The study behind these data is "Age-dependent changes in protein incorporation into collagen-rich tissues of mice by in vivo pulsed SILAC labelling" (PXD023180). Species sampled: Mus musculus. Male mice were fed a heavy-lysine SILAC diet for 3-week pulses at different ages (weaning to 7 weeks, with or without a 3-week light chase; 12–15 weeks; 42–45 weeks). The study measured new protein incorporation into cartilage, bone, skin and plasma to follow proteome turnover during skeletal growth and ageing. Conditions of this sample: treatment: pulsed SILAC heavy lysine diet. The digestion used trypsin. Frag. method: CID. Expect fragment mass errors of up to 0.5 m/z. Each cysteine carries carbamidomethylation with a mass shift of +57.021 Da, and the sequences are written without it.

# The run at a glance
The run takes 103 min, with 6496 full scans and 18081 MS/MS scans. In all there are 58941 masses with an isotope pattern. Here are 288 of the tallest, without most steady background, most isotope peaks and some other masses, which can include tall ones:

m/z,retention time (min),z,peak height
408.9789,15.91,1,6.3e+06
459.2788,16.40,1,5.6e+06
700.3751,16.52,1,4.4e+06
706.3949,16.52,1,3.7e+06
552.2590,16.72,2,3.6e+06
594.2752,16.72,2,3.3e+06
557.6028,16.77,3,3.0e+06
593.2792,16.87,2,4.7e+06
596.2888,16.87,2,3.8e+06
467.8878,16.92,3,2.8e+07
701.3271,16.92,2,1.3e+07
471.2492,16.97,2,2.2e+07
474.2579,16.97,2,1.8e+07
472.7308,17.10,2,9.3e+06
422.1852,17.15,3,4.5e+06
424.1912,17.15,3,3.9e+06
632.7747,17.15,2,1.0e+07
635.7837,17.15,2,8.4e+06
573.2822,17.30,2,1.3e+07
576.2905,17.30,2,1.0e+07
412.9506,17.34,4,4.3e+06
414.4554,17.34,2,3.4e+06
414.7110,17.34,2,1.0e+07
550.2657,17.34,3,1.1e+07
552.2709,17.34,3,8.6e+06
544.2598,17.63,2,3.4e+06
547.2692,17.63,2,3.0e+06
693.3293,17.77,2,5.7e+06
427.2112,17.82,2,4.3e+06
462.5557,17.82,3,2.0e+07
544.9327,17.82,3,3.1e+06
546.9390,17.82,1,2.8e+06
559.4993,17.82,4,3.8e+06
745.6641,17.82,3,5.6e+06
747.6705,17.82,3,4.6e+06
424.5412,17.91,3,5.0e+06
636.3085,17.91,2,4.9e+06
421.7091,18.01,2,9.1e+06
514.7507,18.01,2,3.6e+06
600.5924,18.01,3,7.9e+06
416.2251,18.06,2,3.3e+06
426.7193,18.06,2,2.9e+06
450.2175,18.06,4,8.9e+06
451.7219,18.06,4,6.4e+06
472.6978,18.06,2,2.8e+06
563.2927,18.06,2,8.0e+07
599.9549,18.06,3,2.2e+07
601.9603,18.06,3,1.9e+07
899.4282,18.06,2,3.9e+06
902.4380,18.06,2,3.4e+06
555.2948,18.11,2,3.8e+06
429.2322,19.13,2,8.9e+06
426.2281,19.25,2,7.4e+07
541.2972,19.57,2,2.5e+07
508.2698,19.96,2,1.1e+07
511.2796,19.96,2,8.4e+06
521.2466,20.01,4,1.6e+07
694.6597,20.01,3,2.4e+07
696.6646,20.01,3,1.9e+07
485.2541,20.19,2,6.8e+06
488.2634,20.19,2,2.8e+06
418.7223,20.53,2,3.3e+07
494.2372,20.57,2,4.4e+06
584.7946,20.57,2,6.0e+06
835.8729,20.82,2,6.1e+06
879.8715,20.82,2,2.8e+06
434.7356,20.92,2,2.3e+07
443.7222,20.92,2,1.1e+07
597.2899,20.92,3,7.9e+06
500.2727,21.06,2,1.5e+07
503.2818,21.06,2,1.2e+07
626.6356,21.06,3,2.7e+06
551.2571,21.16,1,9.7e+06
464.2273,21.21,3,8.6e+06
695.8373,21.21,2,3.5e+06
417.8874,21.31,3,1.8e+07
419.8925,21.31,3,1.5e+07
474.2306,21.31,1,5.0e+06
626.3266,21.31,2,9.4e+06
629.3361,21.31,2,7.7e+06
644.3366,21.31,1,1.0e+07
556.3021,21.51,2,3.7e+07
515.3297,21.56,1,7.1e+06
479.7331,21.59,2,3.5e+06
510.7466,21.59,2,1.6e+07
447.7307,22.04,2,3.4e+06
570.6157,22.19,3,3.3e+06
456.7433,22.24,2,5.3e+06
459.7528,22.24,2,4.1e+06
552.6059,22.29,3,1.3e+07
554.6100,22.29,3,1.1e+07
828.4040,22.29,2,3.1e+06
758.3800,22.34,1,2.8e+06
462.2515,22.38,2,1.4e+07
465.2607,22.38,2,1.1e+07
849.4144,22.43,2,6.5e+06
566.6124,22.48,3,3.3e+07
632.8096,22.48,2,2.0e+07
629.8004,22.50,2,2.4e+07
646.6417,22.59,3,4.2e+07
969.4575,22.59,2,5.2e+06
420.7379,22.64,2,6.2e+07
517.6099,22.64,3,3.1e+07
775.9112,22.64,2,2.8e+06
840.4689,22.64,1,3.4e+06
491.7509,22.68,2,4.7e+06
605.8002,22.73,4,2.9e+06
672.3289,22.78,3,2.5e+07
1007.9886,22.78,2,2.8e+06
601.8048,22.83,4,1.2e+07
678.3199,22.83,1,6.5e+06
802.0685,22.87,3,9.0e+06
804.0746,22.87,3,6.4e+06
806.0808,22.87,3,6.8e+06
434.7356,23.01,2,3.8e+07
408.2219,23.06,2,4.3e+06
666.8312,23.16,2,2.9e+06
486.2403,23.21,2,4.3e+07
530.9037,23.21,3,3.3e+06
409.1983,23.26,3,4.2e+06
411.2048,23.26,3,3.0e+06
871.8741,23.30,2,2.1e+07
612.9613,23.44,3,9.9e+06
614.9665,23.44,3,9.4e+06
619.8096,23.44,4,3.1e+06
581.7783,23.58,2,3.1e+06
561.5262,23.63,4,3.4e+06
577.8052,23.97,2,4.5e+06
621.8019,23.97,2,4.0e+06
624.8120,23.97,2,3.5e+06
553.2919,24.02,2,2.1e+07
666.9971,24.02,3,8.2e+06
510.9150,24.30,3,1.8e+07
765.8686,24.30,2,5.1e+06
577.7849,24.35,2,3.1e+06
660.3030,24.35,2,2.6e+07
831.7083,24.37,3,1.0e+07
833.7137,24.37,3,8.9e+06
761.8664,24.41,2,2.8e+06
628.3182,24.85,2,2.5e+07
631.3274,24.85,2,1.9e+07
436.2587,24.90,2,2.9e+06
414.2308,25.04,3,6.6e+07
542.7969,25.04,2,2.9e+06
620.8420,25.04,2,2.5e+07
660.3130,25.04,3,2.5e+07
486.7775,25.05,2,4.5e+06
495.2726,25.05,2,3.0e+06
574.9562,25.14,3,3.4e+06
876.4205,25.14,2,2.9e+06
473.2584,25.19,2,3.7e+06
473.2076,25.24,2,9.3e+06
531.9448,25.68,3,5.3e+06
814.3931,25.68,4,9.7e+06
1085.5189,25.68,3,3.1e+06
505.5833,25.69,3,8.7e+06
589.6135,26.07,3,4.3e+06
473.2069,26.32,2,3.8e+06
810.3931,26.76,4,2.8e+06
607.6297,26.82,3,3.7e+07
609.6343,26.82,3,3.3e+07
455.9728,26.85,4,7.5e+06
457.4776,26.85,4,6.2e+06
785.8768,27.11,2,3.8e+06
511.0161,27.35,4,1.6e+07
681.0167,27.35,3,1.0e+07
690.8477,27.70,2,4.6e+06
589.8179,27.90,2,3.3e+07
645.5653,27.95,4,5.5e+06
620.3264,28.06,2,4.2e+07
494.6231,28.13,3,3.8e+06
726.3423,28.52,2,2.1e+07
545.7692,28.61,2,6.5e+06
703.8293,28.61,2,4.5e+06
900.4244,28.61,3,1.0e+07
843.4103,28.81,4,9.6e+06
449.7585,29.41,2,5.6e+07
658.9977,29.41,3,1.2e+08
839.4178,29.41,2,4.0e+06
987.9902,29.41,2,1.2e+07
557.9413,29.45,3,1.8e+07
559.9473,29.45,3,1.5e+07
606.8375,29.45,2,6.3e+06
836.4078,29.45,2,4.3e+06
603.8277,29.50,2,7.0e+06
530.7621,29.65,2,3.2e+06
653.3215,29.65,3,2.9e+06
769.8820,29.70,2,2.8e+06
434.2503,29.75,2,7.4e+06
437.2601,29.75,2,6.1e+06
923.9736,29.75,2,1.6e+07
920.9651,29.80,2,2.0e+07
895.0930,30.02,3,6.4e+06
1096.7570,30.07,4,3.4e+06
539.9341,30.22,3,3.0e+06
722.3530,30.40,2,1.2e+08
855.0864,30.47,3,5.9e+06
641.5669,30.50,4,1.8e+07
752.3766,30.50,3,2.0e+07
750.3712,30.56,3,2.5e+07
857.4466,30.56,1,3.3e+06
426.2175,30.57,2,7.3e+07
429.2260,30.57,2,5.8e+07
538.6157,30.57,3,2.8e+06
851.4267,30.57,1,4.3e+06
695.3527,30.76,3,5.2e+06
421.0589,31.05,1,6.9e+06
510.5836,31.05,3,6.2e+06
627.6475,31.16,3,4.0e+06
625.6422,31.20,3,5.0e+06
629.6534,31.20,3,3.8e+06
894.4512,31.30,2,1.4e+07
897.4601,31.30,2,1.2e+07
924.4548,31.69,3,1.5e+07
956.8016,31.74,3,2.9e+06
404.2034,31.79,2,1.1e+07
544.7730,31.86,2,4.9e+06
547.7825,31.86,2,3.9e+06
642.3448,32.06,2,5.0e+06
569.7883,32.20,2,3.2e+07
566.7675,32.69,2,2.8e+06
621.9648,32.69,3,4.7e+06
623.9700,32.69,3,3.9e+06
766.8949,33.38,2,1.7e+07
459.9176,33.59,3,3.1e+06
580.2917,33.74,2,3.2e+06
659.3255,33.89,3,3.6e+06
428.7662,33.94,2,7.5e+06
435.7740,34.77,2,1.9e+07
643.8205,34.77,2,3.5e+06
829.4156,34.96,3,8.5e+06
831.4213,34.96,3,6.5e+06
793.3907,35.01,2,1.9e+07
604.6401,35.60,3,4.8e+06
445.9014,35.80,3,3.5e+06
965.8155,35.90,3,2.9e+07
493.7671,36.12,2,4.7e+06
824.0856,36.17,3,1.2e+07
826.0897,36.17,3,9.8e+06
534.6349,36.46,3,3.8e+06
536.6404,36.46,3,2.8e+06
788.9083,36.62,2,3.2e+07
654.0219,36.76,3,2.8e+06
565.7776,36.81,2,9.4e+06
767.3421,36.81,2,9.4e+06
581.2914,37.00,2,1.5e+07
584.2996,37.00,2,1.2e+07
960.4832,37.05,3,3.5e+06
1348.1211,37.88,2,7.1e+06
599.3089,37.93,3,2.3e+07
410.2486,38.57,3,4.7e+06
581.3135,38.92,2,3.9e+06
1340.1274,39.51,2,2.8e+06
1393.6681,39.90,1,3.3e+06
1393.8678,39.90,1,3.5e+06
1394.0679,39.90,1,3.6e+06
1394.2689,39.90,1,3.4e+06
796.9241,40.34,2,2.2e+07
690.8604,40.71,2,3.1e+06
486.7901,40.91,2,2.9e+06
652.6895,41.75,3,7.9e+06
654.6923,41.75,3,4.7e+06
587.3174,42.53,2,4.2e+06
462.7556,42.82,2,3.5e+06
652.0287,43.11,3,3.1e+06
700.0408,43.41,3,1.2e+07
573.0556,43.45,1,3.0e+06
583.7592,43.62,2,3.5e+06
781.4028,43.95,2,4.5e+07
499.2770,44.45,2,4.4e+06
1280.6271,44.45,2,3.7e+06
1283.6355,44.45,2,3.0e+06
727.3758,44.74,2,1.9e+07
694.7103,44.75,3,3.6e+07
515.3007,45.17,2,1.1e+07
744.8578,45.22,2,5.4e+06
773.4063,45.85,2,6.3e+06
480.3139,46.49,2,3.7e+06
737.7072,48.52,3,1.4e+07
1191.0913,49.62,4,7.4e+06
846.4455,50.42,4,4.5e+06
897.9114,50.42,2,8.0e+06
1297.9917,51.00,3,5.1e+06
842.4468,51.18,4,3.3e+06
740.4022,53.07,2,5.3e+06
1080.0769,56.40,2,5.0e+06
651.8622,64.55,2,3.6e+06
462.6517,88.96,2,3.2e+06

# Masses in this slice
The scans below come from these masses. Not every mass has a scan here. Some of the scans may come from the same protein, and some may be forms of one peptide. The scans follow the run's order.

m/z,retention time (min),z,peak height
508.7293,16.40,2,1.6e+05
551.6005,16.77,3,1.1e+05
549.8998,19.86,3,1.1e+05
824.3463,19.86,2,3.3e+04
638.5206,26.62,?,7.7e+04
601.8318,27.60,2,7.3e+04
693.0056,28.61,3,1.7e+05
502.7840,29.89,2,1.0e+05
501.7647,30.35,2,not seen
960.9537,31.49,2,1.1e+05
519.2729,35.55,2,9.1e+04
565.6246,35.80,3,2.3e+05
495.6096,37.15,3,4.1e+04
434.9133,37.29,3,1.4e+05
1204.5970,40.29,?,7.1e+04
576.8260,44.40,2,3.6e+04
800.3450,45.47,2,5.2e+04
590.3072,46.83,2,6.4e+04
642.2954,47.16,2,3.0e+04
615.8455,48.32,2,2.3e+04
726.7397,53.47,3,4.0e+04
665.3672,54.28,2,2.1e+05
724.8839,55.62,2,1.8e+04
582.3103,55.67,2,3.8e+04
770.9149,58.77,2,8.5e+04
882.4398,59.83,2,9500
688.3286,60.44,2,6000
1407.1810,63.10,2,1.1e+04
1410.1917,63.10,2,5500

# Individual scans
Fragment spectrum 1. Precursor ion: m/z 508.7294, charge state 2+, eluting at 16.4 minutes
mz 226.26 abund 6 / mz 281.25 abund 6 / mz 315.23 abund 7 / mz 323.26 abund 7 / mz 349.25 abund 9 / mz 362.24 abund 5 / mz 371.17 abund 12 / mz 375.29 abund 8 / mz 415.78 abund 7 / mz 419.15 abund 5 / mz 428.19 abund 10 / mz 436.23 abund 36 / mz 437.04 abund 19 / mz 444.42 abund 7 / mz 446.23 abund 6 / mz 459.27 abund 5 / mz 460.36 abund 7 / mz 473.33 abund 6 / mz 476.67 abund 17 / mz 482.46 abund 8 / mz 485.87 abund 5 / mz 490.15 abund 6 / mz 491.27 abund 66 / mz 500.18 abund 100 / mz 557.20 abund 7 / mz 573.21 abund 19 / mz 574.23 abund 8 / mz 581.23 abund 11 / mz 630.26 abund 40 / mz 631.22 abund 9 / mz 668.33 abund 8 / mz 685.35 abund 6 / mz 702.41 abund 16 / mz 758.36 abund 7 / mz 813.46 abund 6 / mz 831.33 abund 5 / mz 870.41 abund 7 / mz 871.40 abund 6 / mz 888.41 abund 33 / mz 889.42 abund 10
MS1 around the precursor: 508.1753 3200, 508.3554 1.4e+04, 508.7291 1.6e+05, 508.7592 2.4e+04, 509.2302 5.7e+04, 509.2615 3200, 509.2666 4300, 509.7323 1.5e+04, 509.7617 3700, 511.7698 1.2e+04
Peaks accounted for:
349.25 → y3 +SSR
436.23 → y4 +S
573.21 → y5 +H
630.26 → y6 +G
758.36 → y7 +Q
581.23 → b6
668.33 → b7 +S
419.15 → y4-17
371.17 → y7-18^2 or y7-17^2
428.19 → y8-18^2 or y8-17^2
574.23 → y5 13C
631.22 → y6 13C
Candidate sequences:
- GSNQGHSSSR: near certain
Source protein: Truncated profilaggrin/filaggrin flaky tail mutant form (Flg, C1KG51)

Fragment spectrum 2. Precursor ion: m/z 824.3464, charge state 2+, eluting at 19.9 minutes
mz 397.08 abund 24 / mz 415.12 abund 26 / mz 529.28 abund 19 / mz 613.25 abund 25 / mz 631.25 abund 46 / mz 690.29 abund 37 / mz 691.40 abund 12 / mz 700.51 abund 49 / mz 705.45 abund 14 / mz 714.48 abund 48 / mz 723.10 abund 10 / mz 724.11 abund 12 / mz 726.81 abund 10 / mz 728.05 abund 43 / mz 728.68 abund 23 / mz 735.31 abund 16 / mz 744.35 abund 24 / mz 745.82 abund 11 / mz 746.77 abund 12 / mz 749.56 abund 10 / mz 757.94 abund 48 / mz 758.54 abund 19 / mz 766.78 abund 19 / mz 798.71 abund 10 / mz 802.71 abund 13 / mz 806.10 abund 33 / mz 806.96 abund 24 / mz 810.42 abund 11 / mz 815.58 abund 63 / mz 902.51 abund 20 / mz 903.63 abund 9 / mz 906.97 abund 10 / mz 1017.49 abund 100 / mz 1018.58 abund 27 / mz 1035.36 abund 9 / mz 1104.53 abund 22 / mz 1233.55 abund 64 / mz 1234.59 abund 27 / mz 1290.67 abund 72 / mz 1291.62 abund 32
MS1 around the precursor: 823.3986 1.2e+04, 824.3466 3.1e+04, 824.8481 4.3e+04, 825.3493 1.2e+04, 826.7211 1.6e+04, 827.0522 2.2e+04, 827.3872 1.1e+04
Peaks accounted for:
415.12 → y4
631.25 → y6 +SE
529.28 → b5
744.35 → b7 +SQ
902.51 → b9 +AS
1017.49 → b10 +D
1104.53 → b11 +S
1233.55 → b12 +E
1290.67 → b13 +G
714.48 → b14^2 +H
757.94 → b15^2 +S
397.08 → y4-18
613.25 → y6-18
815.58 → p-18^2
903.63 → b9 13C
1018.58 → b10 13C
1234.59 → b12 13C
1291.62 → b13 13C
Candidate sequences:
- RGVSESQASDSEGHSD: near certain
Source protein: Truncated profilaggrin/filaggrin flaky tail mutant form (Flg, C1KG51)

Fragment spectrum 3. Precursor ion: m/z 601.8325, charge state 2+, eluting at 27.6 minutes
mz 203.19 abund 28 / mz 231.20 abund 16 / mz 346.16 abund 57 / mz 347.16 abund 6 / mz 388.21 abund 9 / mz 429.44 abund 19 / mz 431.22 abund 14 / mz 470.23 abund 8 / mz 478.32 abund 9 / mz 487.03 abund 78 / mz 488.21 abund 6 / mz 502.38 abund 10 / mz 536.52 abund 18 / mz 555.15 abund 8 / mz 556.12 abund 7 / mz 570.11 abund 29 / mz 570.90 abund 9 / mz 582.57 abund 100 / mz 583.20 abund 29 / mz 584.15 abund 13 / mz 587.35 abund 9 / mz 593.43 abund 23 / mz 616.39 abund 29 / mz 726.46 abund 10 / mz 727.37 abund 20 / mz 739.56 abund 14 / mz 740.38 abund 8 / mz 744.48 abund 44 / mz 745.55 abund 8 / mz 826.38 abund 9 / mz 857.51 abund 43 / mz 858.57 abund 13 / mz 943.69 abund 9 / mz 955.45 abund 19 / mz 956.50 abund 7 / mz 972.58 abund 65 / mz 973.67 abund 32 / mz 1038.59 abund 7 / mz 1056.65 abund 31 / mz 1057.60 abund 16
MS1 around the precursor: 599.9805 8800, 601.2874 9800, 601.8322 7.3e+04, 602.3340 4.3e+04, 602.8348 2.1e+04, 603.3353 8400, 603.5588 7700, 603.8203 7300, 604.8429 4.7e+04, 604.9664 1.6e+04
Peaks accounted for:
388.21 → y3 +KIK
502.38 → y4 +N
616.39 → y5 +N
744.48 → y6 +Q
857.51 → y7 +L
429.44 → y7^2
972.58 → y8 +D
487.03 → y8^2
536.52 → y9^2 +V
231.20 → b2 +MV
346.16 → b3 +D
587.35 → b5 +LQ
1056.65 → b9
726.46 → y6-18
727.37 → y6-17
955.45 → y8-17
1038.59 → b9-18
203.19 → a2
431.22 → a4
745.55 → y6 13C
858.57 → y7 13C
956.50 → y8-17 13C
973.67 → y8 13C
1057.60 → b9 13C
Candidate sequences:
- MVDLQNNKIK: near certain
Source protein: Asporin (Aspn, Q99MQ4)

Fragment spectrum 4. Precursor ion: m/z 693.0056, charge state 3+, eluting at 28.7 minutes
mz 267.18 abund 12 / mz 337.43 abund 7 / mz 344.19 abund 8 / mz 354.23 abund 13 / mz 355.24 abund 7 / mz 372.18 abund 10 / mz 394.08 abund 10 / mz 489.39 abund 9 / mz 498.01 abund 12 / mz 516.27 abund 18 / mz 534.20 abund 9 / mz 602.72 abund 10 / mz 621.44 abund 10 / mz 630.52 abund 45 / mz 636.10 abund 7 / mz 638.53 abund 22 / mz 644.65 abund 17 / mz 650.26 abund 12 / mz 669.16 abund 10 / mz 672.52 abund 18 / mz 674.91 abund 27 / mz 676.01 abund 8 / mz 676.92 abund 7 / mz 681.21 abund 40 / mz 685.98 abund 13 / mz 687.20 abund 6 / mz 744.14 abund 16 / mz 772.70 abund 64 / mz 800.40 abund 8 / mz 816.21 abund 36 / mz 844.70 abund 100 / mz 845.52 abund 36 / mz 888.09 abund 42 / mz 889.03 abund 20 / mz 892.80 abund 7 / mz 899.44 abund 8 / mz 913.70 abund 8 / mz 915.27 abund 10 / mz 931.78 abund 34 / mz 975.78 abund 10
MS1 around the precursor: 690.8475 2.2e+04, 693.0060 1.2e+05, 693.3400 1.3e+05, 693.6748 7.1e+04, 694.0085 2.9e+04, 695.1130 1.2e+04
Peaks accounted for:
489.39 → y4
630.52 → y14^2
744.14 → y16^2 +VQ
772.70 → y17^2 +G
816.21 → y18^2 +S
844.70 → y19^2 +G
888.09 → y20^2 +S
931.78 → y21^2 +S
534.20 → b7
899.44 → y9-17
516.27 → b7-18
800.40 → b10-18
372.18 → b5-18 or y12-18^3
621.44 → y21^3 or y14-18^2
Candidate sequences:
- AGSSSGSGVQGASAGGLAADASRR: very likely
Source protein: Truncated profilaggrin/filaggrin flaky tail mutant form (Flg, C1KG51)

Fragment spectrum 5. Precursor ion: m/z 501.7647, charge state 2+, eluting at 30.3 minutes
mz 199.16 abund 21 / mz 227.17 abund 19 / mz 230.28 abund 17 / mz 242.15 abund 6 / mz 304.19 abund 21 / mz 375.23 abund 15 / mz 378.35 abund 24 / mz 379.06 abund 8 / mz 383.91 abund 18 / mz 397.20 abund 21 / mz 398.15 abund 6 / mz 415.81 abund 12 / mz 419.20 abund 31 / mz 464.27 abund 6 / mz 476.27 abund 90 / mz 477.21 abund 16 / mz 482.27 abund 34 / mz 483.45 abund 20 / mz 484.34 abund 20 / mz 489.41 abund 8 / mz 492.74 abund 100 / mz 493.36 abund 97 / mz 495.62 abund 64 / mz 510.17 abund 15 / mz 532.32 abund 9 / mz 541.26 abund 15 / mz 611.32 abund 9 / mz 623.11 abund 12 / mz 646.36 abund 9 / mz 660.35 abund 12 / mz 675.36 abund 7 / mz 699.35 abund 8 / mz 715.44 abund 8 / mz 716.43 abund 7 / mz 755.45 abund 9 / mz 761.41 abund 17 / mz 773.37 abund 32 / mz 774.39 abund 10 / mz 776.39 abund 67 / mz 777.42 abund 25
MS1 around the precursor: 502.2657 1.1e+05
Peaks accounted for:
304.19 → y2 +ER
375.23 → y3 +A
476.27 → y4 +T
646.36 → y6 +GI
761.41 → y7 +D
242.15 → b2 +QL
699.35 → b7
397.20 → b4-17
611.32 → b6-17
492.74 → p-18^2
398.15 → b4-17 13C
477.21 → y4 13C
Candidate sequences:
- QLDGITAER: near certain
Source protein: Keratin, type II cytoskeletal 75 (Krt75, Q8BGZ7) (or a close relative)

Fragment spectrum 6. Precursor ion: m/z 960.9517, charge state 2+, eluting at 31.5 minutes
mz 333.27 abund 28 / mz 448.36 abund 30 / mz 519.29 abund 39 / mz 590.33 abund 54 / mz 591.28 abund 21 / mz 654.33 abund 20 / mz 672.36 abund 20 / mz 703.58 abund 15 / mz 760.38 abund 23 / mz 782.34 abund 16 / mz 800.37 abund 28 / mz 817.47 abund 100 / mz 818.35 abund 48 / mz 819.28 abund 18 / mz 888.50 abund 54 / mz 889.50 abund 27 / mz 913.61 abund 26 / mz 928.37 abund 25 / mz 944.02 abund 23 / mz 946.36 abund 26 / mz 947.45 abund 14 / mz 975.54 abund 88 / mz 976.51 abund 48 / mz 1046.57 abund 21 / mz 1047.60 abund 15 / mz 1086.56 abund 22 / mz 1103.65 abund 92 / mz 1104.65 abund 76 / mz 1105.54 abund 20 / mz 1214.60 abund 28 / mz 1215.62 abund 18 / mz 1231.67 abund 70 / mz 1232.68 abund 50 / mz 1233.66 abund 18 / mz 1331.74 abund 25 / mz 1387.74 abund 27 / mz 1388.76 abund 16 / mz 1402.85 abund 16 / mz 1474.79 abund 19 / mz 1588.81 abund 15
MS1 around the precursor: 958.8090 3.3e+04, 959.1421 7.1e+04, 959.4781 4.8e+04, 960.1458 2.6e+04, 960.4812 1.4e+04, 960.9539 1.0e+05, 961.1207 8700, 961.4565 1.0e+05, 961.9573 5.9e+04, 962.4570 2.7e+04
Peaks accounted for:
333.27 → y3 +ASR
448.36 → y4 +D
519.29 → y5 +A
590.33 → y6 +A
703.58 → y7 +L
760.38 → y8 +G
817.47 → y9 +G
888.50 → y10 +A
975.54 → y11 +S
1046.57 → y12 +A
1103.65 → y13 +G
1231.67 → y14 +Q
1387.74 → y16 +GV
1474.79 → y17 +S
591.28 → b8
946.36 → b12
1331.74 → b17
1402.85 → b18 +A
1588.81 → b20 +AD
1214.60 → y14-17
672.36 → b9-18
800.37 → b10-18
928.37 → b12-18
1086.56 → b14-18 or y13-17
889.50 → y10 13C
947.45 → b12 13C
976.51 → y11 13C
1047.60 → y12 13C
1104.65 → y13 13C
1215.62 → y14-17 13C
1232.68 → y14 13C
1388.76 → y16 13C
Candidate sequences:
- AGSSSGSGVQGASAGGLAADASR: near certain
Source protein: Truncated profilaggrin/filaggrin flaky tail mutant form (Flg, C1KG51)

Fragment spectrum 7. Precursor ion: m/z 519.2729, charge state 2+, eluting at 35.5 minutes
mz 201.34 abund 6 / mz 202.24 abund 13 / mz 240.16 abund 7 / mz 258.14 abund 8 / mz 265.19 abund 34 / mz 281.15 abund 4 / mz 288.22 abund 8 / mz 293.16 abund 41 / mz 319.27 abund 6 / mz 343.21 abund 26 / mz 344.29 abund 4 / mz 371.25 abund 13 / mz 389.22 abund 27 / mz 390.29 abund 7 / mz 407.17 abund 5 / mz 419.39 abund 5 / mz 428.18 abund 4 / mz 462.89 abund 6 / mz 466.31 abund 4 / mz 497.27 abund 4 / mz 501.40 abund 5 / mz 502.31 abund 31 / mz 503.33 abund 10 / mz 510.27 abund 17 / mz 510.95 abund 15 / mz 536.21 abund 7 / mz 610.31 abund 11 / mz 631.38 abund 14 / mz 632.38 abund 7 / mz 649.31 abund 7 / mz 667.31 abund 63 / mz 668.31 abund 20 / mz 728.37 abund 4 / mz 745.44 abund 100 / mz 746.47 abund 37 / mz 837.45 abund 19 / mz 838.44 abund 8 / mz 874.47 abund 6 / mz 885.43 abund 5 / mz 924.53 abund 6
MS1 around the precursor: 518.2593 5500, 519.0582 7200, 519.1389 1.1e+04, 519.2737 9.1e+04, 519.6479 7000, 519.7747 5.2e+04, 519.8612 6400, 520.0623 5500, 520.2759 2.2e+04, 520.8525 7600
Peaks accounted for:
319.27 → y3 +GSR
466.31 → y4 +F
610.31 → y6 +SG
667.31 → y7 +G
837.45 → y9 +GI
419.39 → y9^2
924.53 → y10 +S
462.89 → y10^2
258.14 → b3 +ISG
371.25 → b4 +I
428.18 → b5 +G
649.31 → y7-18
240.16 → b3-18
497.27 → b6-18
343.21 → a4
510.27 → p-18^2
668.31 → y7 13C
838.44 → y9 13C
Candidate sequences:
- ISGIGSGFGSR: near certain
Source protein: Keratin, type II cytoskeletal 75 (Krt75, Q8BGZ7) (or a close relative)

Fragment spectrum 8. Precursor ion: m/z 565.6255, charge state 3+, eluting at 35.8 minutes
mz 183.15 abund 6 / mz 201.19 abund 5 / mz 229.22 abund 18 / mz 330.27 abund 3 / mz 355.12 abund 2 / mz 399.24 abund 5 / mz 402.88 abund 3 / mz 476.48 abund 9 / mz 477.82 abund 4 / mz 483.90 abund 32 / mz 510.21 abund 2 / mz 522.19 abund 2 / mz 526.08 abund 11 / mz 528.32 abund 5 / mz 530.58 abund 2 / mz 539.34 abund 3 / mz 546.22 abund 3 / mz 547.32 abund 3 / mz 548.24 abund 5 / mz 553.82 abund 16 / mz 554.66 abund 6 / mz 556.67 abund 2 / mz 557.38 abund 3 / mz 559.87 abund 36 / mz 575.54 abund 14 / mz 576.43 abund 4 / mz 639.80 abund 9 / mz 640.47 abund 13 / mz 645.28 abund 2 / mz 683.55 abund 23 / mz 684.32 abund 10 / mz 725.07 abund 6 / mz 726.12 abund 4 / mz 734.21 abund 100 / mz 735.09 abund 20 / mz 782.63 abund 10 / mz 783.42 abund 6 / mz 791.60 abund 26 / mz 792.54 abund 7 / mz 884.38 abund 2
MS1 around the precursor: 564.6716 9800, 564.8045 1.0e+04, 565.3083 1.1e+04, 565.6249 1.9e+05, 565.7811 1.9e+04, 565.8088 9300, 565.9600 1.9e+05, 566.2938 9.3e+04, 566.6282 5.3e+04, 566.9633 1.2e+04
Peaks accounted for:
402.88 → y7^2
476.48 → y8^2 +F
526.08 → y9^2 +V
575.54 → y10^2 +V
639.80 → y11^2 +E
683.55 → y12^2 +S
734.21 → y13^2 +T
791.60 → y14^2 +D
229.22 → b2 +LD
330.27 → b3 +T
546.22 → b5 +SE
645.28 → b6 +V
553.82 → b10^2
483.90 → y13-18^3
782.63 → y14-18^2
399.24 → b4-18
201.19 → a2
559.87 → p-18^3
Candidate sequences:
- LDTSEVVFNTKEQGK: very likely

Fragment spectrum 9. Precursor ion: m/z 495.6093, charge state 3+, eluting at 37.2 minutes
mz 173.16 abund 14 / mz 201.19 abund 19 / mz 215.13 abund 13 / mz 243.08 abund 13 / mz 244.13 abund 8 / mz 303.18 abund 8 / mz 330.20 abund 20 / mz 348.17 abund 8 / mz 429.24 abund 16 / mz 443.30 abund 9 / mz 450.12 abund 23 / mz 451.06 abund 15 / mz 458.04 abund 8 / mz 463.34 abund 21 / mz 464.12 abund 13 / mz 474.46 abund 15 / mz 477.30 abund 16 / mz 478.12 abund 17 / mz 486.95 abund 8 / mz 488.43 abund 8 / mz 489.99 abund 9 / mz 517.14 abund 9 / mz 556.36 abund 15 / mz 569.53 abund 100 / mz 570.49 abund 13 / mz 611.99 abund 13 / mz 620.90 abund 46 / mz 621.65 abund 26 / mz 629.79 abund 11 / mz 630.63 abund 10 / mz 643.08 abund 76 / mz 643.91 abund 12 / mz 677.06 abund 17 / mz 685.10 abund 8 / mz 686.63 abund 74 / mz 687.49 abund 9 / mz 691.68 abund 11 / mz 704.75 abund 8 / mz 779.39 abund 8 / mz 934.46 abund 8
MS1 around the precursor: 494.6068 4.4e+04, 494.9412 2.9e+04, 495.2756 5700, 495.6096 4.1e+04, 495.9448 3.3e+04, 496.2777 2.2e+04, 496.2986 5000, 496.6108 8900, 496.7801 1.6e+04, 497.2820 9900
Peaks accounted for:
429.24 → y4
215.13 → y4^2
569.53 → y11^2
643.08 → y12^2 +M(+15.99)
686.63 → y13^2 +S
458.04 → y13^3
201.19 → b2 +IS
348.17 → b3 +M(+15.99)
620.90 → b12^2
173.16 → a2
330.20 → b3-18 or b6^2
463.34 → y9^2 or b9-18^2
489.99 → p-18^3
Candidate sequences:
- ISM(+15.99)PDVGLNLKGPK: very likely
Source protein: AHNAK nucleoprotein (Ahnak, E9Q616)

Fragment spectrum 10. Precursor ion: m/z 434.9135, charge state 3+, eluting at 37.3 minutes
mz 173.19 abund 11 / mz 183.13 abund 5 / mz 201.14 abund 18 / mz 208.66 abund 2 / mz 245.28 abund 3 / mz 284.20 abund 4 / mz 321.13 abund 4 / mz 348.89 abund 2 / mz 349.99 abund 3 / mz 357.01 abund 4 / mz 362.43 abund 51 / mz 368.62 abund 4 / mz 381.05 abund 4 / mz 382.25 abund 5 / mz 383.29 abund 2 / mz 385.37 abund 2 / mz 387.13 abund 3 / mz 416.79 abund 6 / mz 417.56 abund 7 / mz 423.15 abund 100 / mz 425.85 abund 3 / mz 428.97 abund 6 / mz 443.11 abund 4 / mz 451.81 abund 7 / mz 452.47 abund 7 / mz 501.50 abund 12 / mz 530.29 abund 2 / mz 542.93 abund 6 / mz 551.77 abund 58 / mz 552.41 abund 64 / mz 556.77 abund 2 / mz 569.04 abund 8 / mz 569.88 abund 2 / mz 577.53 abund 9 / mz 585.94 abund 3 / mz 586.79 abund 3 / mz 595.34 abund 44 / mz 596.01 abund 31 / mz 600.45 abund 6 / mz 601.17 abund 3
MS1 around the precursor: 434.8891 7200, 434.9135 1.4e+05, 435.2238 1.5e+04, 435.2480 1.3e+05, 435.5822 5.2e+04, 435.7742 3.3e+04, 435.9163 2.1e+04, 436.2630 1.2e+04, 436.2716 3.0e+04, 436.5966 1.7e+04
Peaks accounted for:
451.81 → y7^2
501.50 → y8^2 +V
551.77 → y9^2 +T
595.34 → y10^2 +S
201.14 → b2 +IS
530.29 → b5 +TVE
183.13 → b2-18
284.20 → b3-18
173.19 → a2
Candidate sequences:
- ISTVELEDLKR: near certain
Source protein: Asporin (Aspn, Q99MQ4)

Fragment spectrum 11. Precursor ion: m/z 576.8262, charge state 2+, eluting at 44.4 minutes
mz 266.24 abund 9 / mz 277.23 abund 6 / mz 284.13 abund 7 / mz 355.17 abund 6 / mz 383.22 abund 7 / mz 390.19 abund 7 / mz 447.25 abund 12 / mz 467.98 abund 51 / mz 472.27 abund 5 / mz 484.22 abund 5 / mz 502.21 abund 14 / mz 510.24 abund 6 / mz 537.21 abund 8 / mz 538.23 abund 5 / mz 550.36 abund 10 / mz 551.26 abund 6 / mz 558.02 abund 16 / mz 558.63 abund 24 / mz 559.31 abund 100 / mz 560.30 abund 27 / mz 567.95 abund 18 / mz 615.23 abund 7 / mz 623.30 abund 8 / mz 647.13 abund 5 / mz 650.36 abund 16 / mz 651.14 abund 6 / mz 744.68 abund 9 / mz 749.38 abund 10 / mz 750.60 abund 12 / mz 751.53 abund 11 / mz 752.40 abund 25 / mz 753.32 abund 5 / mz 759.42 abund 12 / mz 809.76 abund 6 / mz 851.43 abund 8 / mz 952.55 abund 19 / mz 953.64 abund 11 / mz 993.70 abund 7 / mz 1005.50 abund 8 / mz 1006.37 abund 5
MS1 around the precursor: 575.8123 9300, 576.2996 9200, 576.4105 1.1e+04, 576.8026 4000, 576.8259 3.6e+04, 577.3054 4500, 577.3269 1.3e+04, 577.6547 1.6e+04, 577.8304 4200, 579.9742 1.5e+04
Peaks accounted for:
266.24 → y2 +LK(+6.02)
510.24 → y4 +ED
623.30 → y5 +L
752.40 → y6 +E
851.43 → y7 +V
952.55 → y8 +T
467.98 → y8-18^2
284.13 → b3-18
383.22 → b4-18
567.95 → p-18^2
753.32 → y6 13C
953.64 → y8 13C
Candidate sequences:
- ISTVELEDLK(+6.02): near certain
Source protein: Asporin (Aspn, Q99MQ4)

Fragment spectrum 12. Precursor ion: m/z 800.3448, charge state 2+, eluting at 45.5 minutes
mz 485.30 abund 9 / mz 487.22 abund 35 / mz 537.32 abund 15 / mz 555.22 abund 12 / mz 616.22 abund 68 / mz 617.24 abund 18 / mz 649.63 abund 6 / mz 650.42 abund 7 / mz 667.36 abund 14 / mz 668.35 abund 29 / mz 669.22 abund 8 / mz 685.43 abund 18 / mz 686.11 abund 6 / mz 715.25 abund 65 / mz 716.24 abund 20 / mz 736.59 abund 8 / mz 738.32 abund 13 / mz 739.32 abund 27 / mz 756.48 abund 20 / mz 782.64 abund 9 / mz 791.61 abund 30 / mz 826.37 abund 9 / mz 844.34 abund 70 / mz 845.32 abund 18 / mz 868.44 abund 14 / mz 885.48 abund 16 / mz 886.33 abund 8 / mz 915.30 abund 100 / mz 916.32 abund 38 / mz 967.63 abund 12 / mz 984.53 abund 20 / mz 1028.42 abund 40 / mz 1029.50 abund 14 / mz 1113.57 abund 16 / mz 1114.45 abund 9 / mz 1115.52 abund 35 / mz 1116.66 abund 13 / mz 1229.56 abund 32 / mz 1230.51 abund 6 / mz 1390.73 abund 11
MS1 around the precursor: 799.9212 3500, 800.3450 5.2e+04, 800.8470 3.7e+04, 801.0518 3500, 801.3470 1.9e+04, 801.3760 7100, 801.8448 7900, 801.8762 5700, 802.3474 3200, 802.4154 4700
Peaks accounted for: none
Candidate sequences: no reliable match

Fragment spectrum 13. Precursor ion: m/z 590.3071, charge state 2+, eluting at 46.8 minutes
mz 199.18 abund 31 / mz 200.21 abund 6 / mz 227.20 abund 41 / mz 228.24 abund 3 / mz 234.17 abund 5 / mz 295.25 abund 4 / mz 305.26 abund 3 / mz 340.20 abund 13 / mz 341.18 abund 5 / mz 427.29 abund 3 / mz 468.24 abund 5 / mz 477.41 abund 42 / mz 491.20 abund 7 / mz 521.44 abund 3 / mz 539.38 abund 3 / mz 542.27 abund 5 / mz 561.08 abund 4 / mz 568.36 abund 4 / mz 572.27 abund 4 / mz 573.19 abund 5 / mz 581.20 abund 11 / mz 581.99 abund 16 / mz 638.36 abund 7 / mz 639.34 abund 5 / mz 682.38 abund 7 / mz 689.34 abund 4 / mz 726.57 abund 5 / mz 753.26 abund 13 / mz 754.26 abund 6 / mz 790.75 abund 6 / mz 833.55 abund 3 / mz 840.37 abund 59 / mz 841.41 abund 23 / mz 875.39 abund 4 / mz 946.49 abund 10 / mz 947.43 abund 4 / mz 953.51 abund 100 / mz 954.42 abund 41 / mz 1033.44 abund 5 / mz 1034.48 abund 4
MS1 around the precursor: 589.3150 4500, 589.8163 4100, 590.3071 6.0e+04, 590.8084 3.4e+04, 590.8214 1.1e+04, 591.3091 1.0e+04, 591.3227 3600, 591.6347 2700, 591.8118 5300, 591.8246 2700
Peaks accounted for:
234.17 → y2 +SK
305.26 → y3 +A
491.20 → y4 +W
638.36 → y5 +M(+15.99)
753.26 → y6 +D
840.37 → y7 +S
953.51 → y8 +L
477.41 → y8^2
227.20 → b2 +LL
340.20 → b3 +L
427.29 → b4 +S
542.27 → b5 +D
689.34 → b6 +M(+15.99)
875.39 → b7 +W
946.49 → b8 +A
1033.44 → b9 +S
199.18 → a2
581.20 → p-18^2
754.26 → y6 13C
841.41 → y7 13C
947.43 → b8 13C
954.42 → y8 13C
Candidate sequences:
- LLLSDM(+15.99)WASK: near certain
Source protein: Plakophilin-1 (Pkp1, P97350)

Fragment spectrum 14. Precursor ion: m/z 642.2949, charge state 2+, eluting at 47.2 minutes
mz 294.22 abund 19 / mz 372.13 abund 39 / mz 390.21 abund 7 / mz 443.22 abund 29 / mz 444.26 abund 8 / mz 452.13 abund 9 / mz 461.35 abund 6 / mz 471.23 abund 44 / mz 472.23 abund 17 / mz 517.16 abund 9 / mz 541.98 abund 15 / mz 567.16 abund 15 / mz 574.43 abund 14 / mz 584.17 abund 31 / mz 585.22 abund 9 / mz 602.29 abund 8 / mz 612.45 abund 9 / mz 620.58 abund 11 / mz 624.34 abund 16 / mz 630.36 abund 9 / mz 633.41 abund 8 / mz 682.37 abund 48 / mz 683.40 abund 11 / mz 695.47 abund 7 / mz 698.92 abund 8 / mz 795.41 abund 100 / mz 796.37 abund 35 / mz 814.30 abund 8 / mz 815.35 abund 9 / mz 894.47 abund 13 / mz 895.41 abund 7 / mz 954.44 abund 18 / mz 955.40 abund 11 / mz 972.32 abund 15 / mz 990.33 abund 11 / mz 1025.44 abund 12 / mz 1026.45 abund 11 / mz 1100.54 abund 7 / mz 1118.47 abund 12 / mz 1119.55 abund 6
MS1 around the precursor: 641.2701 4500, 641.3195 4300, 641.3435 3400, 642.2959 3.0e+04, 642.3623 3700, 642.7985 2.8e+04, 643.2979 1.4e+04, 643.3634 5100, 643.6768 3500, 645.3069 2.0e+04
Peaks accounted for:
294.22 → y2 +KF
452.13 → y4 +SA
567.16 → y5 +D
682.37 → y6 +D
795.41 → y7 +L
894.47 → y8 +V
1025.44 → y9 +M
390.21 → b3 +EEM
602.29 → b5 +VL
990.33 → b9
1118.47 → b10 +K
372.13 → b3-18
471.23 → b4-18
584.17 → b5-18
814.30 → b7-18
972.32 → b9-18
1100.54 → b10-18
461.35 → a4
633.41 → p-18^2
472.23 → b4-18 13C
585.22 → b5-18 13C
683.40 → y6 13C
796.37 → y7 13C
895.41 → y8 13C
1119.55 → b10 13C
Candidate sequences:
- EEMVLDDSAKF: near certain
Source protein: Sarcoplasmic/endoplasmic reticulum calcium ATPase 1 (Atp2a1, Q8R429)

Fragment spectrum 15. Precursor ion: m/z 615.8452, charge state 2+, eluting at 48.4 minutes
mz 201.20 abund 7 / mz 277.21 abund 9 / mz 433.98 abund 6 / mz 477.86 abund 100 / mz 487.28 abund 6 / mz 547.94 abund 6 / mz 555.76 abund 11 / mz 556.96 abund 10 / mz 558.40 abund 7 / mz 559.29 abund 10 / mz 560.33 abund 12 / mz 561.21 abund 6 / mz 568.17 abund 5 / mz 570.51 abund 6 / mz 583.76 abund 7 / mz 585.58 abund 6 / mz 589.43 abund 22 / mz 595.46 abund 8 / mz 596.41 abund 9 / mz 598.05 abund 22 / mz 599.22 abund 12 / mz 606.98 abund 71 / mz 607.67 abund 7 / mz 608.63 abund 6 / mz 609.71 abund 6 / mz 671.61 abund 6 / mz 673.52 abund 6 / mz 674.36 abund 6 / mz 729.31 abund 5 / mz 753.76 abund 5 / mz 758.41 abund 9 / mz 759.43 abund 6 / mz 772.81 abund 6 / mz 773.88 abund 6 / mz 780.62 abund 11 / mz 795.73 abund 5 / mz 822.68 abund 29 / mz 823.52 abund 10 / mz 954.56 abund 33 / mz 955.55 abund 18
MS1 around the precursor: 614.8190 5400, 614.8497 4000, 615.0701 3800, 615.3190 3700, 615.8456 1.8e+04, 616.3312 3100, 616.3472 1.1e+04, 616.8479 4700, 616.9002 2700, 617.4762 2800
Peaks accounted for:
487.28 → y4
558.40 → y5 +A
671.61 → y6 +L
954.56 → y9 +PEG
477.86 → y9^2
559.29 → y10^2 +Y
277.21 → b2 +LY
560.33 → b5 +PEG
673.52 → b6 +L
606.98 → p-18^2
561.21 → b5 13C
955.55 → y9 13C
Candidate sequences:
- LYPEGLAQLAR: likely
Source protein: V-type proton ATPase subunit d 1 (Atp6v0d1, P51863), if the peptide is right

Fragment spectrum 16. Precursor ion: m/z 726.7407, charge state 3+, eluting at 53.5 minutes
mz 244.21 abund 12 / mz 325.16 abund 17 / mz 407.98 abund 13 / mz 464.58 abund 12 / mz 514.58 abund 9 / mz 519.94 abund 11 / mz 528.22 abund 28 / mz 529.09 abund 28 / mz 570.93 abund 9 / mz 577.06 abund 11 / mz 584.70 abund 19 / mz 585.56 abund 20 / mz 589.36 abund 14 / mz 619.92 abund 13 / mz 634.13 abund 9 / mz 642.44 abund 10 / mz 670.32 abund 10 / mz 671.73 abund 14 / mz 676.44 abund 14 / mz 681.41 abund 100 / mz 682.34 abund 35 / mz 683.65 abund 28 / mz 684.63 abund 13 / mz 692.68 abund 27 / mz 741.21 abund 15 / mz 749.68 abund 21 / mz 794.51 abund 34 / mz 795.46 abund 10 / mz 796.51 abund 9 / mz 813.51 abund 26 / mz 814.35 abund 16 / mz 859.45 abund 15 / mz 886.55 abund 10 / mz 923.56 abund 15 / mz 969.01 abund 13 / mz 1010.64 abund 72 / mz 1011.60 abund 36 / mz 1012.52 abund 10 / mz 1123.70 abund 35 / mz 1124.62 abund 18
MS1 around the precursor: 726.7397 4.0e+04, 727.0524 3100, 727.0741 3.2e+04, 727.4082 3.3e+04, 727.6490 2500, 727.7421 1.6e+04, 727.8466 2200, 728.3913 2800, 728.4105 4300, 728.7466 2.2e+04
Peaks accounted for:
244.21 → y2 +PK
681.41 → y6
794.51 → y7 +I
923.56 → y8 +E
1010.64 → y9 +S
1123.70 → y10 +L
683.65 → y12^2 +NQ
589.36 → b4
676.44 → b5 +S
813.51 → b6 +H
528.22 → b8^2 +NQ
584.70 → b9^2 +L
749.68 → b12^2 +SEI
682.34 → y6 13C
814.35 → b6 13C
1011.60 → y9 13C
1124.62 → y10 13C
Candidate sequences:
- (+43.01)-RLYLSHNQLSEIPLNLPK: likely
Source protein: Asporin (Aspn, Q99MQ4), if the peptide is right

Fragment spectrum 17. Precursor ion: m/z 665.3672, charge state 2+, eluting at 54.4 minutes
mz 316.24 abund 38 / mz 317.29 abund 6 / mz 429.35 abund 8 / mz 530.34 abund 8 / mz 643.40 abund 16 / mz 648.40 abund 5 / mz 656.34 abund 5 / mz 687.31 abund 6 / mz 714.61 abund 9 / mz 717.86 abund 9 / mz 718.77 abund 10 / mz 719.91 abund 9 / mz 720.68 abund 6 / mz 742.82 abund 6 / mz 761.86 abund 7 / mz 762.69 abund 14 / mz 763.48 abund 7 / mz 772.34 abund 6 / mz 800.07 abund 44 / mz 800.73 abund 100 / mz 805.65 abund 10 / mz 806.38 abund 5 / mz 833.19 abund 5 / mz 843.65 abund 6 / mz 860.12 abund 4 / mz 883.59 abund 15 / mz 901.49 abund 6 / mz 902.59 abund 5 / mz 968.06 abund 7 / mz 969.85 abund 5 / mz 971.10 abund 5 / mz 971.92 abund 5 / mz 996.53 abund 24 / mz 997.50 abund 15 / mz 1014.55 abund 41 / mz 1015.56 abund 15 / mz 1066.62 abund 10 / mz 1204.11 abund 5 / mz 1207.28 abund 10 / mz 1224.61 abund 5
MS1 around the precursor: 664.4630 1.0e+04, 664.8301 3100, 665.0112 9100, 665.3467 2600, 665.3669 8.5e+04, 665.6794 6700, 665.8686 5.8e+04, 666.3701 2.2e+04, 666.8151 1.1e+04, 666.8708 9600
Peaks accounted for:
316.24 → y3 +PVT
429.35 → y4 +I
530.34 → y5 +T
643.40 → y6 +I
843.65 → y8 +AE
687.31 → b7
901.49 → b9 +IT
1014.55 → b10 +I
883.59 → b9-18
996.53 → b10-18
656.34 → p-18^2
902.59 → b9 13C
1015.56 → b10 13C
Candidate sequences:
- AVTQSAEITIPVT: near certain
Source protein: Heat shock protein beta-1 (Hspb1, P14602)

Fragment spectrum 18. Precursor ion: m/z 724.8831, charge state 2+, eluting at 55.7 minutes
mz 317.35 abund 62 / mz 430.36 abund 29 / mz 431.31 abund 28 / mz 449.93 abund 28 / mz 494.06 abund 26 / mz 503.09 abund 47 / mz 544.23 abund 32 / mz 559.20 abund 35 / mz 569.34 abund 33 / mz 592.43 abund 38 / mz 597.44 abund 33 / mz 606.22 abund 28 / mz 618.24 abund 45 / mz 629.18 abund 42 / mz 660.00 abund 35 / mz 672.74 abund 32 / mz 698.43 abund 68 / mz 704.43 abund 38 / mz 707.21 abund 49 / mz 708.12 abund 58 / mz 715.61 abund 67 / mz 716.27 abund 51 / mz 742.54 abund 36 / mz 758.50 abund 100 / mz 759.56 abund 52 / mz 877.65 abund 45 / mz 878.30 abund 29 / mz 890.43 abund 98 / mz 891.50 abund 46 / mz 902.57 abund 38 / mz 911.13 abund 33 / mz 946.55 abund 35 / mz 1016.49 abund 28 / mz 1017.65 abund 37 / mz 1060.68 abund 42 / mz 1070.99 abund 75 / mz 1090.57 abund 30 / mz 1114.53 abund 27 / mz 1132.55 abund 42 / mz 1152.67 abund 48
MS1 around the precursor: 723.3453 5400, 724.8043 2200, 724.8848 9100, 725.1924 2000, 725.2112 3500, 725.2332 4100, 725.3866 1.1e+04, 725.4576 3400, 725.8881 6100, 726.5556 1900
Peaks accounted for:
317.35 → y3 +GIK
430.36 → y4 +I
758.50 → y7 +SQL
946.55 → y9 +GM
1060.68 → y10 +N
503.09 → b5
1132.55 → b11
1114.53 → b11-18
878.30 → a9
715.61 → p-18^2
759.56 → y7 13C
Candidate sequences:
- GLMSNGMSQLIGIK: very likely
Source protein: Plakophilin-1 (Pkp1, P97350)

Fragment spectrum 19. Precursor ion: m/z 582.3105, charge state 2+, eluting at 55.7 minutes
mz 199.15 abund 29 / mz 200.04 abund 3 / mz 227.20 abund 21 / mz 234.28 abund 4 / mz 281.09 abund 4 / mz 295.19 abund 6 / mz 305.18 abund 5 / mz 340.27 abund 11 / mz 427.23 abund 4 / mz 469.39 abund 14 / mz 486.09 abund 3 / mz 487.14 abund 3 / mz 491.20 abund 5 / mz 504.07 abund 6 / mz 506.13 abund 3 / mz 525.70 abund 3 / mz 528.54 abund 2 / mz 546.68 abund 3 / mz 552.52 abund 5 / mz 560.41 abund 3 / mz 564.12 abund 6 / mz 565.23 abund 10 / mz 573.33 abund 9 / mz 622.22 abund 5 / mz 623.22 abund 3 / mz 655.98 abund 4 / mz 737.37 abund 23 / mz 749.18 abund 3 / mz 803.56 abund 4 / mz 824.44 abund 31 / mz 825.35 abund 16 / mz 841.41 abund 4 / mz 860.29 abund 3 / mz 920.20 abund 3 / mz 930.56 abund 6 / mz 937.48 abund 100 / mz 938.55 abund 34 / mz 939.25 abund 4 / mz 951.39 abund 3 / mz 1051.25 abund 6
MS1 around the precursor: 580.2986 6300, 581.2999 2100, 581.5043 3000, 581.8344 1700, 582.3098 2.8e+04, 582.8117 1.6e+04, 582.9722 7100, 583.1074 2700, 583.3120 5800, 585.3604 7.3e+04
Compared with scan 13, this peptide measures about 15.99 Da lighter. Recurring here: scan 13's b2, b3, b4, y2, y3 and y4. Shifted by that mass: scan 13's b8 to 930.56, y5 to 622.22, y6 to 737.37, y7 to 824.44, y8 to 937.48.
Peaks accounted for:
234.28 → y2 +SK
305.18 → y3 +A
491.20 → y4 +W
622.22 → y5 +M
737.37 → y6 +D
824.44 → y7 +S
937.48 → y8 +L
469.39 → y8^2
525.70 → y9^2 +L
227.20 → b2 +LL
340.27 → b3 +L
427.23 → b4 +S
930.56 → b8
841.41 → b7-18
199.15 → a2
573.33 → p-18^2
623.22 → y5 13C
825.35 → y7 13C
938.55 → y8 13C
Candidate sequences:
- LLLSDMWASK: near certain
Source protein: Plakophilin-1 (Pkp1, P97350)

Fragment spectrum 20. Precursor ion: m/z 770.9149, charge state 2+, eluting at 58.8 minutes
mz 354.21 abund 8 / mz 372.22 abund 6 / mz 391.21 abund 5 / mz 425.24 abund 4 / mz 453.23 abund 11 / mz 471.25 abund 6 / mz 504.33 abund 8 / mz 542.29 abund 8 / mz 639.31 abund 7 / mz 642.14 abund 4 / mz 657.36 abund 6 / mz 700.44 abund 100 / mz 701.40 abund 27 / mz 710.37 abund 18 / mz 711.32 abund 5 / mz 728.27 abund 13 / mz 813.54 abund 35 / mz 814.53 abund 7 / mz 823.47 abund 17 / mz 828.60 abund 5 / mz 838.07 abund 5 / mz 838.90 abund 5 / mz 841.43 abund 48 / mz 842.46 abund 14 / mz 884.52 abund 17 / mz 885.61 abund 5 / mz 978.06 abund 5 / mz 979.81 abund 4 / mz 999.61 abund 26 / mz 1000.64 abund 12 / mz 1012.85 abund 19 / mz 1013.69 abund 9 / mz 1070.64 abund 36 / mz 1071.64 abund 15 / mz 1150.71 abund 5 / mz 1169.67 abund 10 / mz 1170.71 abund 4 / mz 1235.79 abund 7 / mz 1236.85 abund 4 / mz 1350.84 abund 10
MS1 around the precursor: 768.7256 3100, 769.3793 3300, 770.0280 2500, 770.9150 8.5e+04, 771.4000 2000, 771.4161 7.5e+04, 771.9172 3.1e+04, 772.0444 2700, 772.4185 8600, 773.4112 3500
Peaks accounted for:
391.21 → y3 +TDR
504.33 → y4 +L
700.44 → y6 +PV
813.54 → y7 +L
884.52 → y8 +A
999.61 → y9 +D
1070.64 → y10 +A
1169.67 → y11 +V
642.14 → y12^2 +L
372.22 → b3 +EEL
471.25 → b4 +V
542.29 → b5 +A
657.36 → b6 +D
728.27 → b7 +A
841.43 → b8 +L
1150.71 → b11 +PVL
354.21 → b3-18
453.23 → b4-18
639.31 → b6-18
710.37 → b7-18
823.47 → b8-18
701.40 → y6 13C
711.32 → b7-18 13C
814.53 → y7 13C
842.46 → b8 13C
885.61 → y8 13C
1000.64 → y9 13C
1071.64 → y10 13C
1170.71 → y11 13C
Candidate sequences:
- EELVADALPVLTDR: near certain
Source protein: Plakophilin-1 (Pkp1, P97350)

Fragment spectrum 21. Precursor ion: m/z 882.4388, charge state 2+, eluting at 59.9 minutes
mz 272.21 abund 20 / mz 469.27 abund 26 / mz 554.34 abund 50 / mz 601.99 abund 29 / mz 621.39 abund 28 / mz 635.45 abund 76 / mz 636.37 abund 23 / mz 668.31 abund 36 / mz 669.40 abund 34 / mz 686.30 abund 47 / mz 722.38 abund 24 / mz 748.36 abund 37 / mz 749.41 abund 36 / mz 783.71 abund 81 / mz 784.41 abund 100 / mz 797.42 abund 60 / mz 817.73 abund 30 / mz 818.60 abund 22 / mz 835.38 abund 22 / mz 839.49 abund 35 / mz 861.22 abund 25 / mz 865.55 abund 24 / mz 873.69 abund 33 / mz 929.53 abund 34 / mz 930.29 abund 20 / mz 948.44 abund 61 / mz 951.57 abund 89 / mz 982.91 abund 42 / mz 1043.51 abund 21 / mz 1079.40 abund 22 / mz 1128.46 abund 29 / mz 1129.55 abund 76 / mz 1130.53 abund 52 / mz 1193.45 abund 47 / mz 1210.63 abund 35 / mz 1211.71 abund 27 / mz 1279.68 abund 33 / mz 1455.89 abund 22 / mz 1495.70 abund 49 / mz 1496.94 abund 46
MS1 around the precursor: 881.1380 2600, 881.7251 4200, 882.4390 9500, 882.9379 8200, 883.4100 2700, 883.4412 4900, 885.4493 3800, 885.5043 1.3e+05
Peaks accounted for:
554.34 → y4
668.31 → y5 +N
929.53 → y7 +FN
1129.55 → y9 +SL
635.45 → b6
722.38 → b7 +S
835.38 → b8 +L
1210.63 → b11 +FNN
873.69 → p-18^2
636.37 → b6 13C
1130.53 → y9 13C
1211.71 → b11 13C
Candidate sequences:
- SLYSAISLFNNPM(+15.99)KY: likely
- SLYSAISLFNNP(+15.99)MKY: long shot
Source protein: Asporin (Aspn, Q99MQ4)

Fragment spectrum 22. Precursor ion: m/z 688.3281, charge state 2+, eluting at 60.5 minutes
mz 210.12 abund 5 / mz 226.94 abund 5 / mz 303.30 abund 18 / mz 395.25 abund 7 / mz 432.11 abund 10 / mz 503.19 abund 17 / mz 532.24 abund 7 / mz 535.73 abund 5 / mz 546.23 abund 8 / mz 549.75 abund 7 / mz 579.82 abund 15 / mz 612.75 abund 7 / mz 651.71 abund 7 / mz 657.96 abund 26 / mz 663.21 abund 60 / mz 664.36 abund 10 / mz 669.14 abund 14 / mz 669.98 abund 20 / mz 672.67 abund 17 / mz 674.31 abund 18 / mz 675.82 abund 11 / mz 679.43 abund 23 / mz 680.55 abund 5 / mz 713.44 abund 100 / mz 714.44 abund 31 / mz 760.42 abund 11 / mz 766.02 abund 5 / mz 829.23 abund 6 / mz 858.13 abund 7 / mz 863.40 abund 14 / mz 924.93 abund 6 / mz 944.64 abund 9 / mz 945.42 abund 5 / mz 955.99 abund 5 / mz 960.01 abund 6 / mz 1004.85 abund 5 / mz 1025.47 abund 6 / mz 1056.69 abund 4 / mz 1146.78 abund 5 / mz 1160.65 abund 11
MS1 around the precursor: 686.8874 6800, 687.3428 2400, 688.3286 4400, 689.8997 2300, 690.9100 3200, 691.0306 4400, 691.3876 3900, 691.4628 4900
Peaks accounted for:
303.30 → y2 +QR
432.11 → y3 +E
503.19 → y4 +A
713.44 → y6 +PL
1056.69 → y9 +DDL
663.21 → b5
760.42 → b6 +P
944.64 → b8 +LA
532.24 → b4-18
679.43 → p-18^2
664.36 → b5 13C
714.44 → y6 13C
Candidate sequences:
- (+43.01)-EFDDLPLAEQR: very likely
Source protein: Sarcoplasmic/endoplasmic reticulum calcium ATPase 1 (Atp2a1, Q8R429)

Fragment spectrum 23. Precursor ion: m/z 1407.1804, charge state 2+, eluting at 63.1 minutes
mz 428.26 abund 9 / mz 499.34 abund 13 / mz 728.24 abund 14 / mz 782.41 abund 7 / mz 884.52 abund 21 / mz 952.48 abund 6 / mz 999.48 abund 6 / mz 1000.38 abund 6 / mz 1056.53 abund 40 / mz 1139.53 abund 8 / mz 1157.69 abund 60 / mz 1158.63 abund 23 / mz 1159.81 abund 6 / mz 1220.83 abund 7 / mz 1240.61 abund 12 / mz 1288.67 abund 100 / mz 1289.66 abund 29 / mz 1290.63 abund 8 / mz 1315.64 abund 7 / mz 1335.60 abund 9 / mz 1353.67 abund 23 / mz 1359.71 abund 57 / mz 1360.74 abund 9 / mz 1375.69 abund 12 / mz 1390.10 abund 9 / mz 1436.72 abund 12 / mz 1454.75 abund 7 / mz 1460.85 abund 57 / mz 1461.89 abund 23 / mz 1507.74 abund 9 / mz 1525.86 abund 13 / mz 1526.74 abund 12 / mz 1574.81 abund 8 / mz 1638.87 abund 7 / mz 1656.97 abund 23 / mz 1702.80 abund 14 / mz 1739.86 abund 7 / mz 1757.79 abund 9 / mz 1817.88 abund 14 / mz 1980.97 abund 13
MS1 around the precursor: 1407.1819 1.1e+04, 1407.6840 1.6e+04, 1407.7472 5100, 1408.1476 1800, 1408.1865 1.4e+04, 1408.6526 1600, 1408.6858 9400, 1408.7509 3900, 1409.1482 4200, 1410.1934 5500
Peaks accounted for:
428.26 → y4
499.34 → y5 +A
884.52 → y9
999.48 → y10 +D
1056.53 → y11 +G
1157.69 → y12 +T
1288.67 → y13 +M
1359.71 → y14 +A
1460.85 → y15 +T
1702.80 → y17 +EI
1817.88 → y18 +D
1980.97 → y19 +Y
1240.61 → b10
1353.67 → b11 +I
1454.75 → b12 +T
1525.86 → b13 +A
1656.97 → b14 +M
1757.79 → b15 +T
1139.53 → y12-18
1335.60 → b11-18
1436.72 → b12-18
1507.74 → b13-18
1638.87 → b14-18
1739.86 → b15-18
728.24 → y7 or b6-18
1158.63 → y12 13C
1289.66 → y13 13C
1360.74 → y14 13C
1461.89 → y15 13C
1526.74 → b13 13C
Candidate sequences:
- IVEYLQSYDEITAMTGDGVNDAPALK: near certain
Source protein: Sarcoplasmic/endoplasmic reticulum calcium ATPase 1 (Atp2a1, Q8R429)

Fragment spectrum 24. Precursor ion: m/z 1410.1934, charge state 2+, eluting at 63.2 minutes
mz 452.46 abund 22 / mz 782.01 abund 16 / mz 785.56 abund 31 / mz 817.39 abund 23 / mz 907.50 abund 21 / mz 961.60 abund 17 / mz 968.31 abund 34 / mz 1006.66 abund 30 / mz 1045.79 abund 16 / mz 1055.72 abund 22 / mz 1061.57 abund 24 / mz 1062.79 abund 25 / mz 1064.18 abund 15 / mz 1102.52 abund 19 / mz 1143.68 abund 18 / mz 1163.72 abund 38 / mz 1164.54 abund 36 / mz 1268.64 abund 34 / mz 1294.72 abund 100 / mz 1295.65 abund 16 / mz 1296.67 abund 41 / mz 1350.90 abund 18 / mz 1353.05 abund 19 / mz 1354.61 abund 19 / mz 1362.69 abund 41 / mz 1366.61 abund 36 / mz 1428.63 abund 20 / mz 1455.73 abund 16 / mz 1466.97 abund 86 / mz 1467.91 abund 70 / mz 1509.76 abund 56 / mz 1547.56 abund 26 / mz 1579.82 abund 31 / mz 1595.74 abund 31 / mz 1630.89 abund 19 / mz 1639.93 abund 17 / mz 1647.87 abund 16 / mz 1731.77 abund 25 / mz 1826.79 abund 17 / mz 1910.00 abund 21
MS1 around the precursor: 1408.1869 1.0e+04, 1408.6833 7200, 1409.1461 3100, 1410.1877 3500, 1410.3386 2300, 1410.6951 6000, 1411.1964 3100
Against scan 23, the neutral mass is about 6.03 Da heavier. Moved by the same mass: that scan's y11 to 1062.79, y12 to 1163.72, y13 to 1294.72, y15 to 1466.97.
Peaks accounted for:
1062.79 → y11
1163.72 → y12 +T
1294.72 → y13 +M
1466.97 → y15 +TA
1579.82 → y16 +I
1639.93 → b14-17
1295.65 → y13 13C
1467.91 → y15 13C
Candidate sequences:
- IVEYLQSYDEITAMTGDGVNDAPALK(+6.02): toss-up
Source protein: Sarcoplasmic/endoplasmic reticulum calcium ATPase 1 (Atp2a1, Q8R429), if the peptide is right

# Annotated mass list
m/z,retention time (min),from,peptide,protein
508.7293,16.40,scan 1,GSNQGHSSSR,Flg
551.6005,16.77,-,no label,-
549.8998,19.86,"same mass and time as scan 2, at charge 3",RGVSESQASDSEGHSD,Flg
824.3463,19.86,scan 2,RGVSESQASDSEGHSD,Flg
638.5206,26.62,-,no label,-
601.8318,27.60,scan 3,MVDLQNNKIK,Aspn
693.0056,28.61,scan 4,AGSSSGSGVQGASAGGLAADASRR,Flg
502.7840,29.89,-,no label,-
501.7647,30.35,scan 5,QLDGITAER,Krt75 (or a close relative)
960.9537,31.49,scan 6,AGSSSGSGVQGASAGGLAADASR,Flg
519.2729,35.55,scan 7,ISGIGSGFGSR,Krt75 (or a close relative)
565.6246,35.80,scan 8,LDTSEVVFNTKEQGK,-
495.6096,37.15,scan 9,ISM(+15.99)PDVGLNLKGPK,Ahnak
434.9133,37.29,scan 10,ISTVELEDLKR,Aspn
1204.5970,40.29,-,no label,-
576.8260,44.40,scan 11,ISTVELEDLK(+6.02),Aspn
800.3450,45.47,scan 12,no label,-
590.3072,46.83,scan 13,LLLSDM(+15.99)WASK,Pkp1
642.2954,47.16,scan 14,EEMVLDDSAKF,Atp2a1
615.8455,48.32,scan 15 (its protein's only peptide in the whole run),LYPEGLAQLAR (uncertain),"Atp6v0d1, if the peptide is right (rests on one peptide)"
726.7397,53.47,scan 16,(+43.01)-RLYLSHNQLSEIPLNLPK (uncertain),"Aspn, if the peptide is right"
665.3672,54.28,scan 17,AVTQSAEITIPVT,Hspb1
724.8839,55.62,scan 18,GLMSNGMSQLIGIK,Pkp1
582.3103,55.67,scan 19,LLLSDMWASK,Pkp1
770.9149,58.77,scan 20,EELVADALPVLTDR,Pkp1
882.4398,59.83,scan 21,SLYSAISLFNNPM(+15.99)KY (site uncertain),Aspn
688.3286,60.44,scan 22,(+43.01)-EFDDLPLAEQR,Atp2a1
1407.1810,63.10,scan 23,IVEYLQSYDEITAMTGDGVNDAPALK,Atp2a1
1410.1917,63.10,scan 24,IVEYLQSYDEITAMTGDGVNDAPALK(+6.02) (uncertain),"Atp2a1, if the peptide is right"

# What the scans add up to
- Scans 1, 2, 4 and 6: 4 peptides of Truncated profilaggrin/filaggrin flaky tail mutant form (Flg, C1KG51). These scans cover residues 351-374, 408-423 and 526-535 of its 1920 residues.
- Scans 3, 10, 11 and 21: 4 peptides of Asporin (Aspn, Q99MQ4). These scans cover residues 99-108, 246-256 and 335-349 of its 373 residues. Scan 16 may belong here too.
- Scans 5 and 7: 2 peptides of Keratin, type II cytoskeletal 75 (Krt75, Q8BGZ7). These scans cover residues 50-60 and 211-219 of its 551 residues.
- Scans 13, 18, 19 and 20: 3 peptides of Plakophilin-1 (Pkp1, P97350). These scans cover residues 366-379, 560-573 and 687-696 of its 728 residues.
- Scans 14, 22 and 23: 3 peptides of Sarcoplasmic/endoplasmic reticulum calcium ATPase 1 (Atp2a1, Q8R429). These scans cover residues 574-584, 657-667 and 687-712 of its 994 residues. Scan 24 may belong here too.